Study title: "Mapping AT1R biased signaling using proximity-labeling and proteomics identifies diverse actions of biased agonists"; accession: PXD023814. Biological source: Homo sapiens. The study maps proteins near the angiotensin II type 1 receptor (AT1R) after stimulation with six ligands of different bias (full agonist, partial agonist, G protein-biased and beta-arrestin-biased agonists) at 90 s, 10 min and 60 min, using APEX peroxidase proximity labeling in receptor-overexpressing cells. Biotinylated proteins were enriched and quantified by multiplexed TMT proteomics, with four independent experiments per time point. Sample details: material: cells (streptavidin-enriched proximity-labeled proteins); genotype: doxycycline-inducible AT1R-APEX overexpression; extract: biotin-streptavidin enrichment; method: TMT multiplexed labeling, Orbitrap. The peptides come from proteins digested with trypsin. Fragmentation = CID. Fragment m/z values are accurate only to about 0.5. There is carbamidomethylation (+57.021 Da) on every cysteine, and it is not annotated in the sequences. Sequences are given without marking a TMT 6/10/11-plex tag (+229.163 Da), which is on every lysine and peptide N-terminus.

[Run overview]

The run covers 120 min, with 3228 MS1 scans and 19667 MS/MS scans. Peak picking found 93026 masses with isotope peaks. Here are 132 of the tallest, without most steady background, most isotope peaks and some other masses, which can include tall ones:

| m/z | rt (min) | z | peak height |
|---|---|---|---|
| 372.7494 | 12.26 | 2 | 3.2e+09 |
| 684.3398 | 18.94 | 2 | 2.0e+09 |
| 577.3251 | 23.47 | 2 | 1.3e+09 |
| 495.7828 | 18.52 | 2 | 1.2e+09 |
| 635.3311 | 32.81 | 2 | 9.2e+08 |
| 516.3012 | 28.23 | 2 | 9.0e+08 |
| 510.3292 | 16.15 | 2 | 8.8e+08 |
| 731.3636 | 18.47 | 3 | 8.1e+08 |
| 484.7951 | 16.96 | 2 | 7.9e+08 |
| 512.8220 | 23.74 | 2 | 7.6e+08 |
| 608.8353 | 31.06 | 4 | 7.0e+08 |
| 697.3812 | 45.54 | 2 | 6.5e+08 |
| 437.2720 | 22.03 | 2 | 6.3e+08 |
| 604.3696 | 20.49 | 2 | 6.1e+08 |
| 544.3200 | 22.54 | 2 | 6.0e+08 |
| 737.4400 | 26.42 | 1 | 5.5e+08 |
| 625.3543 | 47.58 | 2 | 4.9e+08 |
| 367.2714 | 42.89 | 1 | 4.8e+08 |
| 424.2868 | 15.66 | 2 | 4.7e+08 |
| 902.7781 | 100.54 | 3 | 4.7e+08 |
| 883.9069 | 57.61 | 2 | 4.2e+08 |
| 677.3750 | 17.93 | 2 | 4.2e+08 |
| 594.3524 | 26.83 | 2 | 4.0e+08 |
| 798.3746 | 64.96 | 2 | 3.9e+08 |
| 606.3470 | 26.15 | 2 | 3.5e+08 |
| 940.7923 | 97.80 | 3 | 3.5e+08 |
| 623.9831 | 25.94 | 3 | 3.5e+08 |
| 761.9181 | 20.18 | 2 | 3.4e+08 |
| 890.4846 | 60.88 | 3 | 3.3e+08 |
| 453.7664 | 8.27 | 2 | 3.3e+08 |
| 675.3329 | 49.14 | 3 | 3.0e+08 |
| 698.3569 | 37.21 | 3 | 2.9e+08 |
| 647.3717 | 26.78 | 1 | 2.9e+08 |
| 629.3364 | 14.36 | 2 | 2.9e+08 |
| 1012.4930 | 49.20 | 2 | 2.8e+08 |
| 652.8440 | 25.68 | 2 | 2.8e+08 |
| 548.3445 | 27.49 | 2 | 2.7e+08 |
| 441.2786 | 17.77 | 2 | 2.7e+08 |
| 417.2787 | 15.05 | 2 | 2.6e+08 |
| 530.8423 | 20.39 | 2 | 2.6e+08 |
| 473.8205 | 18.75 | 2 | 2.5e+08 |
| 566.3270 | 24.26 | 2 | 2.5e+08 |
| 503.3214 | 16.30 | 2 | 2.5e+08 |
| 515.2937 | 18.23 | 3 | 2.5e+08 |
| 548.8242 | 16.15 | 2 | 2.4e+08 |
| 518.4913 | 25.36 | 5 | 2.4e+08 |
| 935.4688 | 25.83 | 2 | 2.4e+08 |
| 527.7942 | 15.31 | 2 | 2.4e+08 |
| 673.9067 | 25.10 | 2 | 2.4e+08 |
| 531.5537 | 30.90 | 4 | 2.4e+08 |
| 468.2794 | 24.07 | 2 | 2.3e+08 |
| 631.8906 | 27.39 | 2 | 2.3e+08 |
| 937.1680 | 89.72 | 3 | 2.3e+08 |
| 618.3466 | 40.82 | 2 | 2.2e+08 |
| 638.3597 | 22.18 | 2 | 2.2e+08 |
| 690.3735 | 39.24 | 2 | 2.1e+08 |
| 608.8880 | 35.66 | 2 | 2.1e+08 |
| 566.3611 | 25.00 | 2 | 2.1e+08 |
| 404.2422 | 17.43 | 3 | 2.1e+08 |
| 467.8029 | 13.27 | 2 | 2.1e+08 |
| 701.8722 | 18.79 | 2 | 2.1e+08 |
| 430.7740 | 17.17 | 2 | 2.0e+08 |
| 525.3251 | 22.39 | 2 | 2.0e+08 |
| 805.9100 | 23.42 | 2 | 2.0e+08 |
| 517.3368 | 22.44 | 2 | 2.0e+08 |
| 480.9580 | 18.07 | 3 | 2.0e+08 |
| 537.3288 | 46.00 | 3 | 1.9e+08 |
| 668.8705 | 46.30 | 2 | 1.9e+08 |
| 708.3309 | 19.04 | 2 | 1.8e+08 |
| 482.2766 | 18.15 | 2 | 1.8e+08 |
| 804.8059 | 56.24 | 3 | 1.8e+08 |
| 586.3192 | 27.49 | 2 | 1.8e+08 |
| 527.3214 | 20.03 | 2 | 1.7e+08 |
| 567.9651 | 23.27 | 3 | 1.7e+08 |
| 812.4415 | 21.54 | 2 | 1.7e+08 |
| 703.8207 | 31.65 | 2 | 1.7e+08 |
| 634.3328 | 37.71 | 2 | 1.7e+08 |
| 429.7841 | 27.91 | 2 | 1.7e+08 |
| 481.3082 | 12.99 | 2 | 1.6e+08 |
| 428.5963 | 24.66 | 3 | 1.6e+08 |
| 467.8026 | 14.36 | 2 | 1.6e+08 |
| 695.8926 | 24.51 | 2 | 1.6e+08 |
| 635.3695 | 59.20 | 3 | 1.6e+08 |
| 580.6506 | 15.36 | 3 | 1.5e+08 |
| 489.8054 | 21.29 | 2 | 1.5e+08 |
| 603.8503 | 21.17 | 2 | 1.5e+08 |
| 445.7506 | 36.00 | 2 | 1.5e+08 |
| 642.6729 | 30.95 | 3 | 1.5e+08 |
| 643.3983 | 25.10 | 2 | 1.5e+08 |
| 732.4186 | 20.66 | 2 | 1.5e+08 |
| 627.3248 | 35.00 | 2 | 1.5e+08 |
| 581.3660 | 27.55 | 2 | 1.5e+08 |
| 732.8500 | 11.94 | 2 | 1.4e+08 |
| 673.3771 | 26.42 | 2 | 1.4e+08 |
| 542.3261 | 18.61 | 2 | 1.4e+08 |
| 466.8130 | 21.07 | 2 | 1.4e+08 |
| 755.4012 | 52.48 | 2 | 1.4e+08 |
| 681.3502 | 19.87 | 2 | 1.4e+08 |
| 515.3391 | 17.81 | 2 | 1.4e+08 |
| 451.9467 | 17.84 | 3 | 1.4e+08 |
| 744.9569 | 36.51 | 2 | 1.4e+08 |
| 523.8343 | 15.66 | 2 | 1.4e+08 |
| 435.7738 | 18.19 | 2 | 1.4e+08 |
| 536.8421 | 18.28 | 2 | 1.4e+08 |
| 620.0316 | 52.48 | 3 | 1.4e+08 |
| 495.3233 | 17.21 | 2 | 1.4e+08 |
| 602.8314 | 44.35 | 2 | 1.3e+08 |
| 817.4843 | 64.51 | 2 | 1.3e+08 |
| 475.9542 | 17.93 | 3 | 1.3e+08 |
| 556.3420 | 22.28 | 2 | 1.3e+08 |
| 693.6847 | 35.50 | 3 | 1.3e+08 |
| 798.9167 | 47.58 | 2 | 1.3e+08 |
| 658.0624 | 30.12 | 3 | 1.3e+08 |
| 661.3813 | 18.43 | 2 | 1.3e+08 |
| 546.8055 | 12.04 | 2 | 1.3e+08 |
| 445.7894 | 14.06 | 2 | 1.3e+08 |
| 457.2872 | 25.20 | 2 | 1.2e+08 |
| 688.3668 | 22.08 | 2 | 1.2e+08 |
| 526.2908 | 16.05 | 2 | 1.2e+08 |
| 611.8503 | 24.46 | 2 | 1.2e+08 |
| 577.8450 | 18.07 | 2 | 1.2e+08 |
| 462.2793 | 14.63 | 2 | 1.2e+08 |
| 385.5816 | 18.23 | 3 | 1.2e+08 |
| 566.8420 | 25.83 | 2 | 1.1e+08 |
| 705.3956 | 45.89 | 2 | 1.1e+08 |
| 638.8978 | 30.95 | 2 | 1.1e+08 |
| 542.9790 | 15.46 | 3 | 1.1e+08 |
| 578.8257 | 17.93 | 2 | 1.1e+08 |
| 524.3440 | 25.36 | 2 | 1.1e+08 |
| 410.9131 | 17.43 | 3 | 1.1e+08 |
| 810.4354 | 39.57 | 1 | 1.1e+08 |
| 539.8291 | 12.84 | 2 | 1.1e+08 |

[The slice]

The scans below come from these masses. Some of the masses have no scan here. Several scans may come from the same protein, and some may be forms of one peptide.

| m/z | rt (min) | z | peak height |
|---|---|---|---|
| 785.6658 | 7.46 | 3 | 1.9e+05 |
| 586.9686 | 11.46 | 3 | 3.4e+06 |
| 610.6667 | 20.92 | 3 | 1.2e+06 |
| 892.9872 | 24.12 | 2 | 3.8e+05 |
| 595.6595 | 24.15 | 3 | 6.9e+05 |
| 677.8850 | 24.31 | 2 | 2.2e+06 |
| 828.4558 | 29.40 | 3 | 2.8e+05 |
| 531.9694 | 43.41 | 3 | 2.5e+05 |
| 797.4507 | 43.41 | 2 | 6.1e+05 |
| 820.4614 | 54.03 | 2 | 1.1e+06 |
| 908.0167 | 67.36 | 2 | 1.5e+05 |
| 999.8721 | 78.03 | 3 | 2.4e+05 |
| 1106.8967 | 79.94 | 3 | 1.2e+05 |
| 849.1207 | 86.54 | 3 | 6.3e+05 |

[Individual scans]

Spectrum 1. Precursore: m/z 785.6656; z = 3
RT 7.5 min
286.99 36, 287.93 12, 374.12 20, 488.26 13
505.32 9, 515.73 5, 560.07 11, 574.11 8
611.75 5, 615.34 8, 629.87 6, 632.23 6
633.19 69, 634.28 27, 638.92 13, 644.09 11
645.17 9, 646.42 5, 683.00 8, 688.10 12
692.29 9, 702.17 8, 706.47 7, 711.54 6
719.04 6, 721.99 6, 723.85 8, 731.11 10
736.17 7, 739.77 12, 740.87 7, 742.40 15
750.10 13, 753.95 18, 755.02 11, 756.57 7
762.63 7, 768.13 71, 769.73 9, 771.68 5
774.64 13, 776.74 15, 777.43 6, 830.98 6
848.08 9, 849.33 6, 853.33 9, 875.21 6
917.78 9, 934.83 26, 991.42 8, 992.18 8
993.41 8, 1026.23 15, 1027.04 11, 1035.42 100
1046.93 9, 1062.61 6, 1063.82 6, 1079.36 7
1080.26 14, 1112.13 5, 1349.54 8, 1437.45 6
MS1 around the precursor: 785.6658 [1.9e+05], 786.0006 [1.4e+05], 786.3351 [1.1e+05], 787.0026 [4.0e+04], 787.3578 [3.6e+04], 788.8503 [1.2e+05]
Assignment: TSSQPGSGDTESGSCEANSPGN 0.90
Fragment matches:
* 286.99 = y3
* 374.12 = y4
* 488.26 = y5
* 505.32 = b3
* 615.34 = b4-H2O
* 629.87 = b11-H2O++
* 633.19 = b4
* 634.28 = b4 iso1
* 638.92 = b11++
* 688.10 = y7
* 848.08 = y8
* 934.83 = b17++
* 991.42 = b18++
* 1035.42 = b19++
* 1079.36 = y11
* 1112.13 = b21++

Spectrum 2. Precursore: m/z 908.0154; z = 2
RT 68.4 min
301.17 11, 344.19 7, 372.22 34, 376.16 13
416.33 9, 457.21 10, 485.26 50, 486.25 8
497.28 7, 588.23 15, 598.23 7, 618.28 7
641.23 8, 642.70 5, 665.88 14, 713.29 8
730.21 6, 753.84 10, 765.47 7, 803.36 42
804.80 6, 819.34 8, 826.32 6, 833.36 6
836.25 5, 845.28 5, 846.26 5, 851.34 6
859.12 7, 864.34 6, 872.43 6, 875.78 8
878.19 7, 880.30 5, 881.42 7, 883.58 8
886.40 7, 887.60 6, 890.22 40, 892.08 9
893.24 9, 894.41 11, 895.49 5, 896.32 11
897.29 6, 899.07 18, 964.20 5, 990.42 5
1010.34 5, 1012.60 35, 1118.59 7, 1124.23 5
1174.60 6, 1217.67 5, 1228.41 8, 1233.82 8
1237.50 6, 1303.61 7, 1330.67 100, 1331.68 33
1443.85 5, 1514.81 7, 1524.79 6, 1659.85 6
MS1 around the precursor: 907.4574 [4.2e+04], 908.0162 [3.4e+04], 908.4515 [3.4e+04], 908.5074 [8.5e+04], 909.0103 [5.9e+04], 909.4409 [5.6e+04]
Assignment: AAIPPLEEVYSLQR 0.99
Fragment matches:
* 301.17 = b1
* 344.19 = a2
* 372.22 = b2
* 416.33 = y3
* 457.21 = a3
* 485.26 = b3
* 665.88 = y11++
* 765.47 = y6
* 894.41 = y7
* 895.49 = y7 iso1
* 899.07 = parent-H2O++
* 1118.59 = y9-H2O
* 1330.67 = y11
* 1331.68 = y11 iso1
* 1443.85 = y12
* 1514.81 = y13

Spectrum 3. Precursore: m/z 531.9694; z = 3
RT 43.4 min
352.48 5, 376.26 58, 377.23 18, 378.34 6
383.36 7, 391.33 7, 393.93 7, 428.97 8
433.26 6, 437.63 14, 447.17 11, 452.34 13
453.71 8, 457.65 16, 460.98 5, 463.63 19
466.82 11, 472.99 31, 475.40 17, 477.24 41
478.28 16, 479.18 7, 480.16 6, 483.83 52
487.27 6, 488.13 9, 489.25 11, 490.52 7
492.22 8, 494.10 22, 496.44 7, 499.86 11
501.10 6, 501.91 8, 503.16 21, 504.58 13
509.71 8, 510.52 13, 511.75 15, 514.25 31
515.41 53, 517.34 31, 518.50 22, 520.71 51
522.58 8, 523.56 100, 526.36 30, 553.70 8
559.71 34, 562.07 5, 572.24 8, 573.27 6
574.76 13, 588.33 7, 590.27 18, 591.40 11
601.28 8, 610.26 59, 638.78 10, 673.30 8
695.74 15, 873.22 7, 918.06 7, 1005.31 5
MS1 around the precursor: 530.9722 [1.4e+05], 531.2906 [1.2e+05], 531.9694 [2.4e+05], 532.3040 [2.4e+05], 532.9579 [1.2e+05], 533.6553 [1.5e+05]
Assignment: LEEANSMLTK 0.99
Fragment matches:
* 376.26 = y1
* 377.23 = y1 iso1
* 393.93 = b5++
* 437.63 = b6++
* 477.24 = y2
* 478.28 = y2 iso1
* 503.16 = b7++
* 559.71 = b8++
* 562.07 = y8++
* 572.24 = y3-H2O
* 590.27 = y3
* 601.28 = b3
* 610.26 = b9++
* 873.22 = b6

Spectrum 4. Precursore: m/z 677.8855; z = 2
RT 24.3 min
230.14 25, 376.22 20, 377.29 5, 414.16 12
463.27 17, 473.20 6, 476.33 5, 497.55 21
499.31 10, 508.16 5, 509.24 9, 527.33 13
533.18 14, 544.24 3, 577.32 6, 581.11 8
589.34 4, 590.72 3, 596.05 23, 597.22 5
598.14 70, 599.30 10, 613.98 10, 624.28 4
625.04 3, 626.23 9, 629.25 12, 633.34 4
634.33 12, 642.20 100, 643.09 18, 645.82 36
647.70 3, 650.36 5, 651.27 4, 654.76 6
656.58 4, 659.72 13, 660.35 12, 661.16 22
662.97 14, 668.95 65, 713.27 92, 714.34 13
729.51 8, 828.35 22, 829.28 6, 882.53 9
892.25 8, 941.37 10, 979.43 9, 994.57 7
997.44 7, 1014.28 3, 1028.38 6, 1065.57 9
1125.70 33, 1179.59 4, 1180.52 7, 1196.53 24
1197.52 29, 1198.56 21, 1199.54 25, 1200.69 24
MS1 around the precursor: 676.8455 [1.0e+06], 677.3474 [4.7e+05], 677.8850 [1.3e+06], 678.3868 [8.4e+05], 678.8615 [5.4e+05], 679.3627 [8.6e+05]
Assignment: PSIDSYSK 0.99
Fragment matches:
* 376.22 = y1
* 377.29 = y1 iso1
* 414.16 = b2
* 463.27 = y2
* 499.31 = a3
* 509.24 = b3-H2O
* 527.33 = b3
* 624.28 = b4-H2O
* 626.23 = y3
* 642.20 = b4
* 643.09 = b4 iso1
* 668.95 = parent-H2O++
* 713.27 = y4
* 714.34 = y4 iso1
* 828.35 = y5
* 829.28 = y5 iso1
* 892.25 = b6
* 941.37 = y6
* 979.43 = b7
* 1028.38 = y7

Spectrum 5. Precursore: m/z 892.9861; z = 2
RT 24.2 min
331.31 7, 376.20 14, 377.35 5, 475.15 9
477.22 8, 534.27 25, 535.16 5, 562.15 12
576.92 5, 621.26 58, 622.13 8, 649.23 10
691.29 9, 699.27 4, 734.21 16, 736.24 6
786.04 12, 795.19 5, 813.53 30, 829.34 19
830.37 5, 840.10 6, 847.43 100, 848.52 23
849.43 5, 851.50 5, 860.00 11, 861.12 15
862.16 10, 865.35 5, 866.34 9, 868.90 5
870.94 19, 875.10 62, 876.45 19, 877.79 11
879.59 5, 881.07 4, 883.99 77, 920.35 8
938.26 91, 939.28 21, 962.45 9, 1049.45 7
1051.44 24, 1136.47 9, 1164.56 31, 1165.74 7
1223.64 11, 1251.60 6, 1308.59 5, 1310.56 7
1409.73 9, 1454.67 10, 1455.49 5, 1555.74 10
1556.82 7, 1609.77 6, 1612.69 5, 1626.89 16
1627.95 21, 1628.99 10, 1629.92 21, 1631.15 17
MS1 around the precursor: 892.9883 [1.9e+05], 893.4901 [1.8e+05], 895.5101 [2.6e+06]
Assignment: TGSSSSSDLISGTK 0.99
Fragment matches:
* 331.31 = b1
* 376.20 = y1
* 475.15 = b3
* 477.22 = y2
* 534.27 = y3
* 535.16 = y3 iso1
* 562.15 = b4
* 621.26 = y4
* 622.13 = y4 iso1
* 649.23 = b5
* 699.27 = y12++
* 736.24 = b6
* 847.43 = y6
* 848.52 = y6 iso1
* 883.99 = parent-H2O++
* 920.35 = b8-H2O
* 938.26 = b8
* 939.28 = b8 iso1
* 962.45 = y7
* 1049.45 = y8
* 1051.44 = b9
* 1136.47 = y9
* 1164.56 = b10
* 1165.74 = b10 iso1
* 1223.64 = y10
* 1251.60 = b11
* 1308.59 = b12
* 1310.56 = y11
* 1409.73 = b13
* 1454.67 = y13
* 1455.49 = y13 iso1

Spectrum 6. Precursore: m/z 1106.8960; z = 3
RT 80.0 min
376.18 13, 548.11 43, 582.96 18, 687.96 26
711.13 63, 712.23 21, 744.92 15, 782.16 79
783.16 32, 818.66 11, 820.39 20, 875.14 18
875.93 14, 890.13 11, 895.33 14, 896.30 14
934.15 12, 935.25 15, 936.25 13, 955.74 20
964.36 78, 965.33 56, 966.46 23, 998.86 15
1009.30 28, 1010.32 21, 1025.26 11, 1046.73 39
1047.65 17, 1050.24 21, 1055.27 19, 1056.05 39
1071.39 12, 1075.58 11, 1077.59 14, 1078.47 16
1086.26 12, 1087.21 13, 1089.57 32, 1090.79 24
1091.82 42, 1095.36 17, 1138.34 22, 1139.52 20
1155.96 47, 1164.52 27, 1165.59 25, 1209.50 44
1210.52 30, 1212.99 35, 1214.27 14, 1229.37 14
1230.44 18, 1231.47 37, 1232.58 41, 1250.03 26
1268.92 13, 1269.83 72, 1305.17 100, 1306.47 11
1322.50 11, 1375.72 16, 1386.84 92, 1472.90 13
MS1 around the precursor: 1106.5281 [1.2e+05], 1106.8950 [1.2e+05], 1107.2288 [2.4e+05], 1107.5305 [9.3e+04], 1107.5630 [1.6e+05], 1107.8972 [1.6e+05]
Assignment: AHLGIVSQEPILFDCSIAENIAYGDNSR 0.99
Fragment matches:
* 376.18 = y3
* 548.11 = y5
* 582.96 = b9++
* 687.96 = b11++
* 711.13 = y6
* 712.23 = y6 iso1
* 782.16 = y7
* 783.16 = y7 iso1
* 820.39 = b6
* 895.33 = y8
* 998.86 = b16++
* 1009.30 = y9
* 1010.32 = y9 iso1
* 1056.05 = b17++
* 1078.47 = y19++
* 1138.34 = y10
* 1139.52 = y10 iso1
* 1155.96 = b19++
* 1164.52 = b9
* 1165.59 = b9 iso1
* 1209.50 = y11
* 1210.52 = y11 iso1
* 1212.99 = b20++
* 1250.03 = y22++
* 1268.92 = b21++
* 1305.17 = b22++
* 1322.50 = y12
* 1375.72 = y25-H2O++

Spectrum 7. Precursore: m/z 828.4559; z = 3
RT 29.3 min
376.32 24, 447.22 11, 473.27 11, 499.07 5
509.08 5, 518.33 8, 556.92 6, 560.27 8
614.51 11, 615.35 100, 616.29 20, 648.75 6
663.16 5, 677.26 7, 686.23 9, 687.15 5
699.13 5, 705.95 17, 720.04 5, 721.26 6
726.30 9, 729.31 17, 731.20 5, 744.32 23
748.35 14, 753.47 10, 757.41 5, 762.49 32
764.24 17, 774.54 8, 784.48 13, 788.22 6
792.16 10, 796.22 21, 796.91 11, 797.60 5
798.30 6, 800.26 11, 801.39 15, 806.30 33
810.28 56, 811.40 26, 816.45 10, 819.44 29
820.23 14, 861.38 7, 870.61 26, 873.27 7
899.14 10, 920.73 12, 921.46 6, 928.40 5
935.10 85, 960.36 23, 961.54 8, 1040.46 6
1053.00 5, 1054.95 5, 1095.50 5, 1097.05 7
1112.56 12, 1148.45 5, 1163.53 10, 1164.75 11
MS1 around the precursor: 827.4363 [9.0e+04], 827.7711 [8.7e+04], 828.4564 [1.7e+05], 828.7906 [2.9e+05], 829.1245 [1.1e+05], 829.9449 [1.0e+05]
Assignment: LRPSSTGPSPSGGLSEEPAAK 0.99
Fragment matches:
* 376.32 = y1
* 447.22 = y2
* 518.33 = y3
* 615.35 = y4
* 616.29 = y4 iso1
* 648.75 = b11++
* 686.23 = y12++
* 705.95 = b13++
* 726.30 = y5-H2O
* 744.32 = y5
* 753.47 = b14-H2O++ or b5-NH3
* 762.49 = b14++
* 796.91 = b15-H2O++
* 806.30 = b15++
* 870.61 = b16++
* 873.27 = y6
* 928.40 = b7
* 935.10 = b17++
* 960.36 = y7
* 961.54 = y7 iso1
* 1095.50 = b9-NH3
* 1112.56 = b9

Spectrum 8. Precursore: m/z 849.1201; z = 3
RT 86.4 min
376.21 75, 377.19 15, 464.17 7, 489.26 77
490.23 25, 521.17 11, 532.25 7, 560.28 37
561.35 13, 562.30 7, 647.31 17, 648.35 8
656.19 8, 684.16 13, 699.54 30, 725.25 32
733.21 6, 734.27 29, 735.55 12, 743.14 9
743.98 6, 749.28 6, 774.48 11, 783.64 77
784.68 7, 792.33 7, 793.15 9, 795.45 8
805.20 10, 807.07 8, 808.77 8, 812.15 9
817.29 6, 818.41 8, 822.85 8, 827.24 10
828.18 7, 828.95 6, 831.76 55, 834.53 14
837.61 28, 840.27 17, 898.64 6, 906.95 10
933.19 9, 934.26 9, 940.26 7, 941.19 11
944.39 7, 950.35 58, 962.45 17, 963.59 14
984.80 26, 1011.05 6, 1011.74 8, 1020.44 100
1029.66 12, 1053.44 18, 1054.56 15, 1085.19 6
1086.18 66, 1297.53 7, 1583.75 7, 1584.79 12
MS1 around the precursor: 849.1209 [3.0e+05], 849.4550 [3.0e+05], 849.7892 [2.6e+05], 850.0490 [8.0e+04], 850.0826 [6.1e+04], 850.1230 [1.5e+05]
Assignment: VDDFSFIDQTSVLDSSALK 0.99
Fragment matches:
* 376.21 = y1
* 377.19 = y1 iso1
* 489.26 = y2
* 490.23 = y2 iso1
* 560.28 = y3
* 561.35 = y3 iso1
* 647.31 = y4
* 648.35 = y4 iso1
* 699.54 = b10++
* 734.27 = y5
* 743.14 = b11++
* 783.64 = b12-H2O++
* 792.33 = b12++
* 793.15 = b5
* 906.95 = b14++
* 940.26 = b6
* 944.39 = y7-H2O
* 950.35 = b15++
* 962.45 = y7
* 1020.44 = b17-H2O++
* 1053.44 = b7
* 1054.56 = b7 iso1
* 1583.75 = b12

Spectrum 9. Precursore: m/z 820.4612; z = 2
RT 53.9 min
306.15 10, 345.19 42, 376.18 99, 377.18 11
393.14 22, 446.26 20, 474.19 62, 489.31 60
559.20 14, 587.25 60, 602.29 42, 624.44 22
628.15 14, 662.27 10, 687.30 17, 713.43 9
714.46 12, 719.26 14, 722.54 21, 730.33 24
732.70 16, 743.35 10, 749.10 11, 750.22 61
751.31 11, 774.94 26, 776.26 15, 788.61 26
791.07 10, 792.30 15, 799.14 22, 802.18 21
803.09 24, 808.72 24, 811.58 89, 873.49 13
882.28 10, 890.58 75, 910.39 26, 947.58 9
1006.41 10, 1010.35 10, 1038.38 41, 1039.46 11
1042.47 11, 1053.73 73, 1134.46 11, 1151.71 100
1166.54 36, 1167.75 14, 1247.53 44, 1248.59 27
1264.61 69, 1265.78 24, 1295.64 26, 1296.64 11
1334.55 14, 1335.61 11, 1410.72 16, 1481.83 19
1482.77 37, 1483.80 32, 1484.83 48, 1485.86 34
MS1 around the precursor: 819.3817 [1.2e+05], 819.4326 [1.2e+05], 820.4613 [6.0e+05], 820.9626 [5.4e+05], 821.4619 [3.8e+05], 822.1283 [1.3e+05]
Assignment: DELYCQLIK 0.99
Fragment matches:
* 345.19 = b1
* 376.18 = y1
* 377.18 = y1 iso1
* 446.26 = a2 or y5++
* 474.19 = b2
* 489.31 = y2
* 559.20 = a3
* 587.25 = b3
* 602.29 = y3
* 713.43 = y4-NH3
* 730.33 = y4
* 750.22 = b4
* 751.31 = b4 iso1
* 811.58 = parent-H2O++
* 873.49 = y5-NH3
* 890.58 = y5
* 910.39 = b5
* 1038.38 = b6
* 1039.46 = b6 iso1
* 1053.73 = y6
* 1134.46 = b7-NH3
* 1166.54 = y7
* 1247.53 = b8-NH3
* 1248.59 = b8-NH3 iso1
* 1264.61 = b8
* 1265.78 = b8 iso1
* 1295.64 = y8
* 1296.64 = y8 iso1

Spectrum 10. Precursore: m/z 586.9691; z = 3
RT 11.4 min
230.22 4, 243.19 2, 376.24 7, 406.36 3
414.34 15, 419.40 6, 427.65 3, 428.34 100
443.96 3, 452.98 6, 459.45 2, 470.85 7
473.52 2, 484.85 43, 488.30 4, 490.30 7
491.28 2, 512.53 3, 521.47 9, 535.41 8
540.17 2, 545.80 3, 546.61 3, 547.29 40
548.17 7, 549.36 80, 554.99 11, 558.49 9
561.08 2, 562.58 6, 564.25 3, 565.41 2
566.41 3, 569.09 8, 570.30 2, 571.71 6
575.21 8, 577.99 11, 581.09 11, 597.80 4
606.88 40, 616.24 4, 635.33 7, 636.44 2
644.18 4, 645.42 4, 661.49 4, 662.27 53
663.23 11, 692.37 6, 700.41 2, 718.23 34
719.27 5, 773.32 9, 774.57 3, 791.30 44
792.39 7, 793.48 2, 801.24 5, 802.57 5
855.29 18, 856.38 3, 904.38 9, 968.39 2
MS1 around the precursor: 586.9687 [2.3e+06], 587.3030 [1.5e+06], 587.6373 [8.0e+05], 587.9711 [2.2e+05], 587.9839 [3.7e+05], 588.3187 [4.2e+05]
Assignment: EETEHLEN(deam)GNK 0.99
Fragment matches:
* 376.24 = y1
* 428.34 = b5++
* 484.85 = b6++
* 488.30 = b2
* 490.30 = y2
* 491.28 = y2 iso1
* 521.47 = y7++
* 547.29 = y3
* 548.17 = y3 iso1
* 549.36 = b7++
* 581.09 = parent-H2O+++
* 606.88 = b8++
* 635.33 = b9++
* 662.27 = y4
* 663.23 = y4 iso1
* 718.23 = b4
* 719.27 = b4 iso1
* 773.32 = y5-H2O
* 791.30 = y5
* 792.39 = y5 iso1
* 855.29 = b5
* 856.38 = b5 iso1
* 904.38 = y6
* 968.39 = b6

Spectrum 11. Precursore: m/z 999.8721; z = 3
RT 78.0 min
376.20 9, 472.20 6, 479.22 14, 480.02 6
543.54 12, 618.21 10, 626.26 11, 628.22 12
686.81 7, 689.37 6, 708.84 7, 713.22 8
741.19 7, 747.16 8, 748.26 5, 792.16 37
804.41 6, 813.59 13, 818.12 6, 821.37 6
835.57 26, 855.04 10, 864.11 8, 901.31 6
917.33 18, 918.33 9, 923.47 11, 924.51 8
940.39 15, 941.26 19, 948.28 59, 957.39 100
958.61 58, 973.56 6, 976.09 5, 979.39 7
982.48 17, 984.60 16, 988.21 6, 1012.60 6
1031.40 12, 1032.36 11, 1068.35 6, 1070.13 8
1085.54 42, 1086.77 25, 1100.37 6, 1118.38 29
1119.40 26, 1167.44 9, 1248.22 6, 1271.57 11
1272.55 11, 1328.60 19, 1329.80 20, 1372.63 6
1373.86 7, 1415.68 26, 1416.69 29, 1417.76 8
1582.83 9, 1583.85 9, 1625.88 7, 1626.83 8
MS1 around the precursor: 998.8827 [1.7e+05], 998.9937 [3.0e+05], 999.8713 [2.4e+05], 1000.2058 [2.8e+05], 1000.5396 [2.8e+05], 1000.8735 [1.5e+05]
Assignment: SVSADEVNSPLSPLTWQPLENQK 0.99
Fragment matches:
* 376.20 = y1
* 479.22 = y6++
* 618.21 = y3
* 686.81 = y9++
* 689.37 = b5
* 792.16 = y11++
* 804.41 = b14-H2O++
* 813.59 = b14++
* 835.57 = y12++
* 855.04 = b15-H2O++
* 864.11 = b15++
* 917.33 = b7
* 918.33 = b7 iso1
* 940.39 = y14++ or y6-NH3
* 948.28 = b16-H2O++
* 957.39 = y6
* 1031.40 = b8
* 1085.54 = y7
* 1100.37 = b9-H2O
* 1118.38 = b9
* 1248.22 = y20++
* 1271.57 = y8
* 1272.55 = y8 iso1
* 1328.60 = b11
* 1372.63 = y9
* 1415.68 = b12
* 1582.83 = y11
* 1583.85 = y11 iso1
* 1625.88 = b14
* 1626.83 = b14 iso1

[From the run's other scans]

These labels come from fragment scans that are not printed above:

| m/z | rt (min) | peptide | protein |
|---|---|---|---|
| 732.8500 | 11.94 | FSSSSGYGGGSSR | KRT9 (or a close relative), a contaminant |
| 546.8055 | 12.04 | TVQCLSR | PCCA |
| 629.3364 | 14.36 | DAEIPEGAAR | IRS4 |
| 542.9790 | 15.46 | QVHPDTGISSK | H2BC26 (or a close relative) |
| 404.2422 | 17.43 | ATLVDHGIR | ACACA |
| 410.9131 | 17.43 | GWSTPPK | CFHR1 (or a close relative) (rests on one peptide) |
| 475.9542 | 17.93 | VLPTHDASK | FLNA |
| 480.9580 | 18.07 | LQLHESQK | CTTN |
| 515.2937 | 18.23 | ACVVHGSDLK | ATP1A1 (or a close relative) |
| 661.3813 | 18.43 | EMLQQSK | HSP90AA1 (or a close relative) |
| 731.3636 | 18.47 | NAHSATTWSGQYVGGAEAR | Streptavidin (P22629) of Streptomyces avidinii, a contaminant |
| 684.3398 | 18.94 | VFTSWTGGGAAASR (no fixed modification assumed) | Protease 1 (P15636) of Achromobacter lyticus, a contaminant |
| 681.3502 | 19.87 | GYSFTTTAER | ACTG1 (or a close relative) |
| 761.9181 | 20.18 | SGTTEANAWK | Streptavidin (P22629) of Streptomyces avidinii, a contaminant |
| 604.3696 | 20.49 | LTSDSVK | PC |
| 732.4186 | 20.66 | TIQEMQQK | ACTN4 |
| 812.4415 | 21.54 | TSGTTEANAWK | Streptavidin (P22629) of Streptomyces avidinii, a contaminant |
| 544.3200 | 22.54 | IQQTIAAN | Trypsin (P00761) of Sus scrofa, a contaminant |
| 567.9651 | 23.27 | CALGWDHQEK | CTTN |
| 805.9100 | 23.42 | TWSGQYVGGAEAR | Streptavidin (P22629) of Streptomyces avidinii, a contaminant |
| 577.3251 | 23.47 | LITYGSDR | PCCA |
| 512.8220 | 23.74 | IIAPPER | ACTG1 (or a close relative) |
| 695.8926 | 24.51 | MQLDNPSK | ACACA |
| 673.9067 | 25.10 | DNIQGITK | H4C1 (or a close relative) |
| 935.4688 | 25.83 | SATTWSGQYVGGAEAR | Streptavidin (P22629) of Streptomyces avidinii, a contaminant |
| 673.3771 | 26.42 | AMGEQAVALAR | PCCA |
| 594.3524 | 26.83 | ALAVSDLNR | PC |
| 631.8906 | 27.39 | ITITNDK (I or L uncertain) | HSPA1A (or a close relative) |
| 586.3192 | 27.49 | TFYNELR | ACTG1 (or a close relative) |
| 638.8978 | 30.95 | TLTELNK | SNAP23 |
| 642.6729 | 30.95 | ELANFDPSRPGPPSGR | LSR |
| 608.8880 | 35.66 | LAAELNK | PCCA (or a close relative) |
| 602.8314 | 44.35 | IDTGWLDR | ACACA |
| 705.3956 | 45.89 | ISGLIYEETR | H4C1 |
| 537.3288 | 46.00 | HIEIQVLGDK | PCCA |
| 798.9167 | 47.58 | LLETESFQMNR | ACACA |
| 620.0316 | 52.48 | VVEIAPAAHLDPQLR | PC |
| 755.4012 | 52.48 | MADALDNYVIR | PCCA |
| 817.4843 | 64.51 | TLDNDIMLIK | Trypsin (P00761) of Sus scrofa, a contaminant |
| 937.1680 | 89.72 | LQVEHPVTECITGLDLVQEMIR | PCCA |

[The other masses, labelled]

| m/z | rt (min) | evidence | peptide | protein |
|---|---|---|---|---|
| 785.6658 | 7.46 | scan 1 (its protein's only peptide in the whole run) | TSSQPGSGDTESGSCEANSPGN | DGKH (rests on one peptide) |
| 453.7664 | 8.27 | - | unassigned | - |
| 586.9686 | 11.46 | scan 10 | EETEHLEN(deam)GNK | ERBIN |
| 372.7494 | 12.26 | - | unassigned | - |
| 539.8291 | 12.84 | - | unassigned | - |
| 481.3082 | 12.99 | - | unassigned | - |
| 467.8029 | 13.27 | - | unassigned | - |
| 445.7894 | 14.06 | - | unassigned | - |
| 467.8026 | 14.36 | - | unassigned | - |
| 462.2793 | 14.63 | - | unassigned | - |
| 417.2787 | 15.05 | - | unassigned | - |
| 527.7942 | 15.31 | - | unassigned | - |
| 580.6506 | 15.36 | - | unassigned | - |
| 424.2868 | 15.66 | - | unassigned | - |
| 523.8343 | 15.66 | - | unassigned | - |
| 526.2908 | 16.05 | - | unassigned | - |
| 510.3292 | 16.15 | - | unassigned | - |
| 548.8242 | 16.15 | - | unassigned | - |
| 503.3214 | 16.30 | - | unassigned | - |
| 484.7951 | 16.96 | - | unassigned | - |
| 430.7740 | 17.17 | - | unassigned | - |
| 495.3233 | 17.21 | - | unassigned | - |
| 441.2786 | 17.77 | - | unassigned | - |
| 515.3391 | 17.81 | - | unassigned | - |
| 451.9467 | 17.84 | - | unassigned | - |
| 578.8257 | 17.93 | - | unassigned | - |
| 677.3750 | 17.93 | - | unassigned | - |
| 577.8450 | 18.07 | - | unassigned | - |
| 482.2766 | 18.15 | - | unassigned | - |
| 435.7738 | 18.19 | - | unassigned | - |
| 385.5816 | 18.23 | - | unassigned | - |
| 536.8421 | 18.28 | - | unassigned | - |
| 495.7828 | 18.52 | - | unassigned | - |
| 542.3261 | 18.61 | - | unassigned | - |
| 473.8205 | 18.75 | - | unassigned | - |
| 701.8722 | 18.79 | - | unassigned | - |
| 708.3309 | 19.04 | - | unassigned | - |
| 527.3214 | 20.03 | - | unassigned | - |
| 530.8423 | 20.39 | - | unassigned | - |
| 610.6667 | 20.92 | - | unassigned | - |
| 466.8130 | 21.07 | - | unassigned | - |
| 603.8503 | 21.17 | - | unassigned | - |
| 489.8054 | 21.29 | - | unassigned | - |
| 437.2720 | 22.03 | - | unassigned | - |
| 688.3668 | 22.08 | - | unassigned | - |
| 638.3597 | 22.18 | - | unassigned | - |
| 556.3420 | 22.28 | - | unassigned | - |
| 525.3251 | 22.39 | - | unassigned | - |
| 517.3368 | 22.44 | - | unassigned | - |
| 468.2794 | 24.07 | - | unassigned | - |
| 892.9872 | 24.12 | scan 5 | TGSSSSSDLISGTK | ERBIN |
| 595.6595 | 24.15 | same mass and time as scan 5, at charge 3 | TGSSSSSDLISGTK | ERBIN |
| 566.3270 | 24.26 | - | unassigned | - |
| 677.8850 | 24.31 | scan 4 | PSIDSYSK | ABCB1 |
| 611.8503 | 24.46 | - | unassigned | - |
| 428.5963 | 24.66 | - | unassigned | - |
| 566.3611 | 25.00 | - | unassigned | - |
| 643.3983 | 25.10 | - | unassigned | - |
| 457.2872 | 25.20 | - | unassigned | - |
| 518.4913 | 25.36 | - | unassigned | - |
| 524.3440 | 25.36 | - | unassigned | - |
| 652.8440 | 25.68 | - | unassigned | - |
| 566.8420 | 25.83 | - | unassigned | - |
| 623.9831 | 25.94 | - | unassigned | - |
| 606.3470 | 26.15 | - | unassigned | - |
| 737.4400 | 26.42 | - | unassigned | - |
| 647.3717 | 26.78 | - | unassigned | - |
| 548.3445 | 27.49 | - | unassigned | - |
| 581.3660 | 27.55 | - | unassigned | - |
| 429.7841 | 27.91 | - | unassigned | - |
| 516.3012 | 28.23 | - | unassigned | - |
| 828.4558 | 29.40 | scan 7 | LRPSSTGPSPSGGLSEEPAAK | KIAA1671 |
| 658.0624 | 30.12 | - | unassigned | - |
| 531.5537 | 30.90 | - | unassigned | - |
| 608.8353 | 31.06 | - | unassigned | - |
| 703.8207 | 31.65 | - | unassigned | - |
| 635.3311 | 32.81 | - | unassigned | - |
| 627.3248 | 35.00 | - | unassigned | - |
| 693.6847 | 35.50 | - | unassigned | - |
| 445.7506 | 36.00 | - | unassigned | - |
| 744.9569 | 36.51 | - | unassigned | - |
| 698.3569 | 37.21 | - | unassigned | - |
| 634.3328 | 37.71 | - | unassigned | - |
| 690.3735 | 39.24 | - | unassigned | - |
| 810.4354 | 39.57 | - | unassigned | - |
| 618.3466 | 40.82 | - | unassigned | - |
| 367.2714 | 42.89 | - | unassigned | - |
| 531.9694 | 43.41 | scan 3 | LEEANSMLTK | ROCK1 |
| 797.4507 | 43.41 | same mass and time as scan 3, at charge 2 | LEEANSMLTK | ROCK1 |
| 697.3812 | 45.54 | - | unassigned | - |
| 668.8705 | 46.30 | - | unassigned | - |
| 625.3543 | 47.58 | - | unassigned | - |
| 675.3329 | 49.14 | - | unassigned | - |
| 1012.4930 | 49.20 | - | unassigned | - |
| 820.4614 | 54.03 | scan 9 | DELYCQLIK | MYO10 |
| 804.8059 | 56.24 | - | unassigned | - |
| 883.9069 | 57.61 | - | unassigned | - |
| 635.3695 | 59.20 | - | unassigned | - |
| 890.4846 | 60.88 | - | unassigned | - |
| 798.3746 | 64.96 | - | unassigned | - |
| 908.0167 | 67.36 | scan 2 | AAIPPLEEVYSLQR | MYO10 |
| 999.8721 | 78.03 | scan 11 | SVSADEVNSPLSPLTWQPLENQK | LRCH2 |
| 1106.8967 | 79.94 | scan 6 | AHLGIVSQEPILFDCSIAENIAYGDNSR | ABCB1 |
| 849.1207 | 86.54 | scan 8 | VDDFSFIDQTSVLDSSALK | KIAA1671 |
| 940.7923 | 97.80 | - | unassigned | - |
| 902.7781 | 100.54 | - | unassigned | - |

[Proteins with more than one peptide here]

- Scans 2 and 9: 2 peptides of Unconventional myosin-X (MYO10, Q9HD67). These scans cover residues 1604-1612 and 1846-1859 of its 2058 residues.
- Scans 4 and 6: 2 peptides of ATP-dependent translocase ABCB1 (ABCB1, P08183). These scans cover residues 373-380 and 1111-1138 of its 1280 residues.
- Scans 5 and 10: 2 peptides of Erbin (ERBIN, Q96RT1). These scans cover residues 802-812 and 928-941 of its 1412 residues.
- Scans 7 and 8: 2 peptides of Uncharacterized protein KIAA1671 (KIAA1671, Q9BY89). These scans cover residues 84-104 and 1626-1644 of its 1806 residues.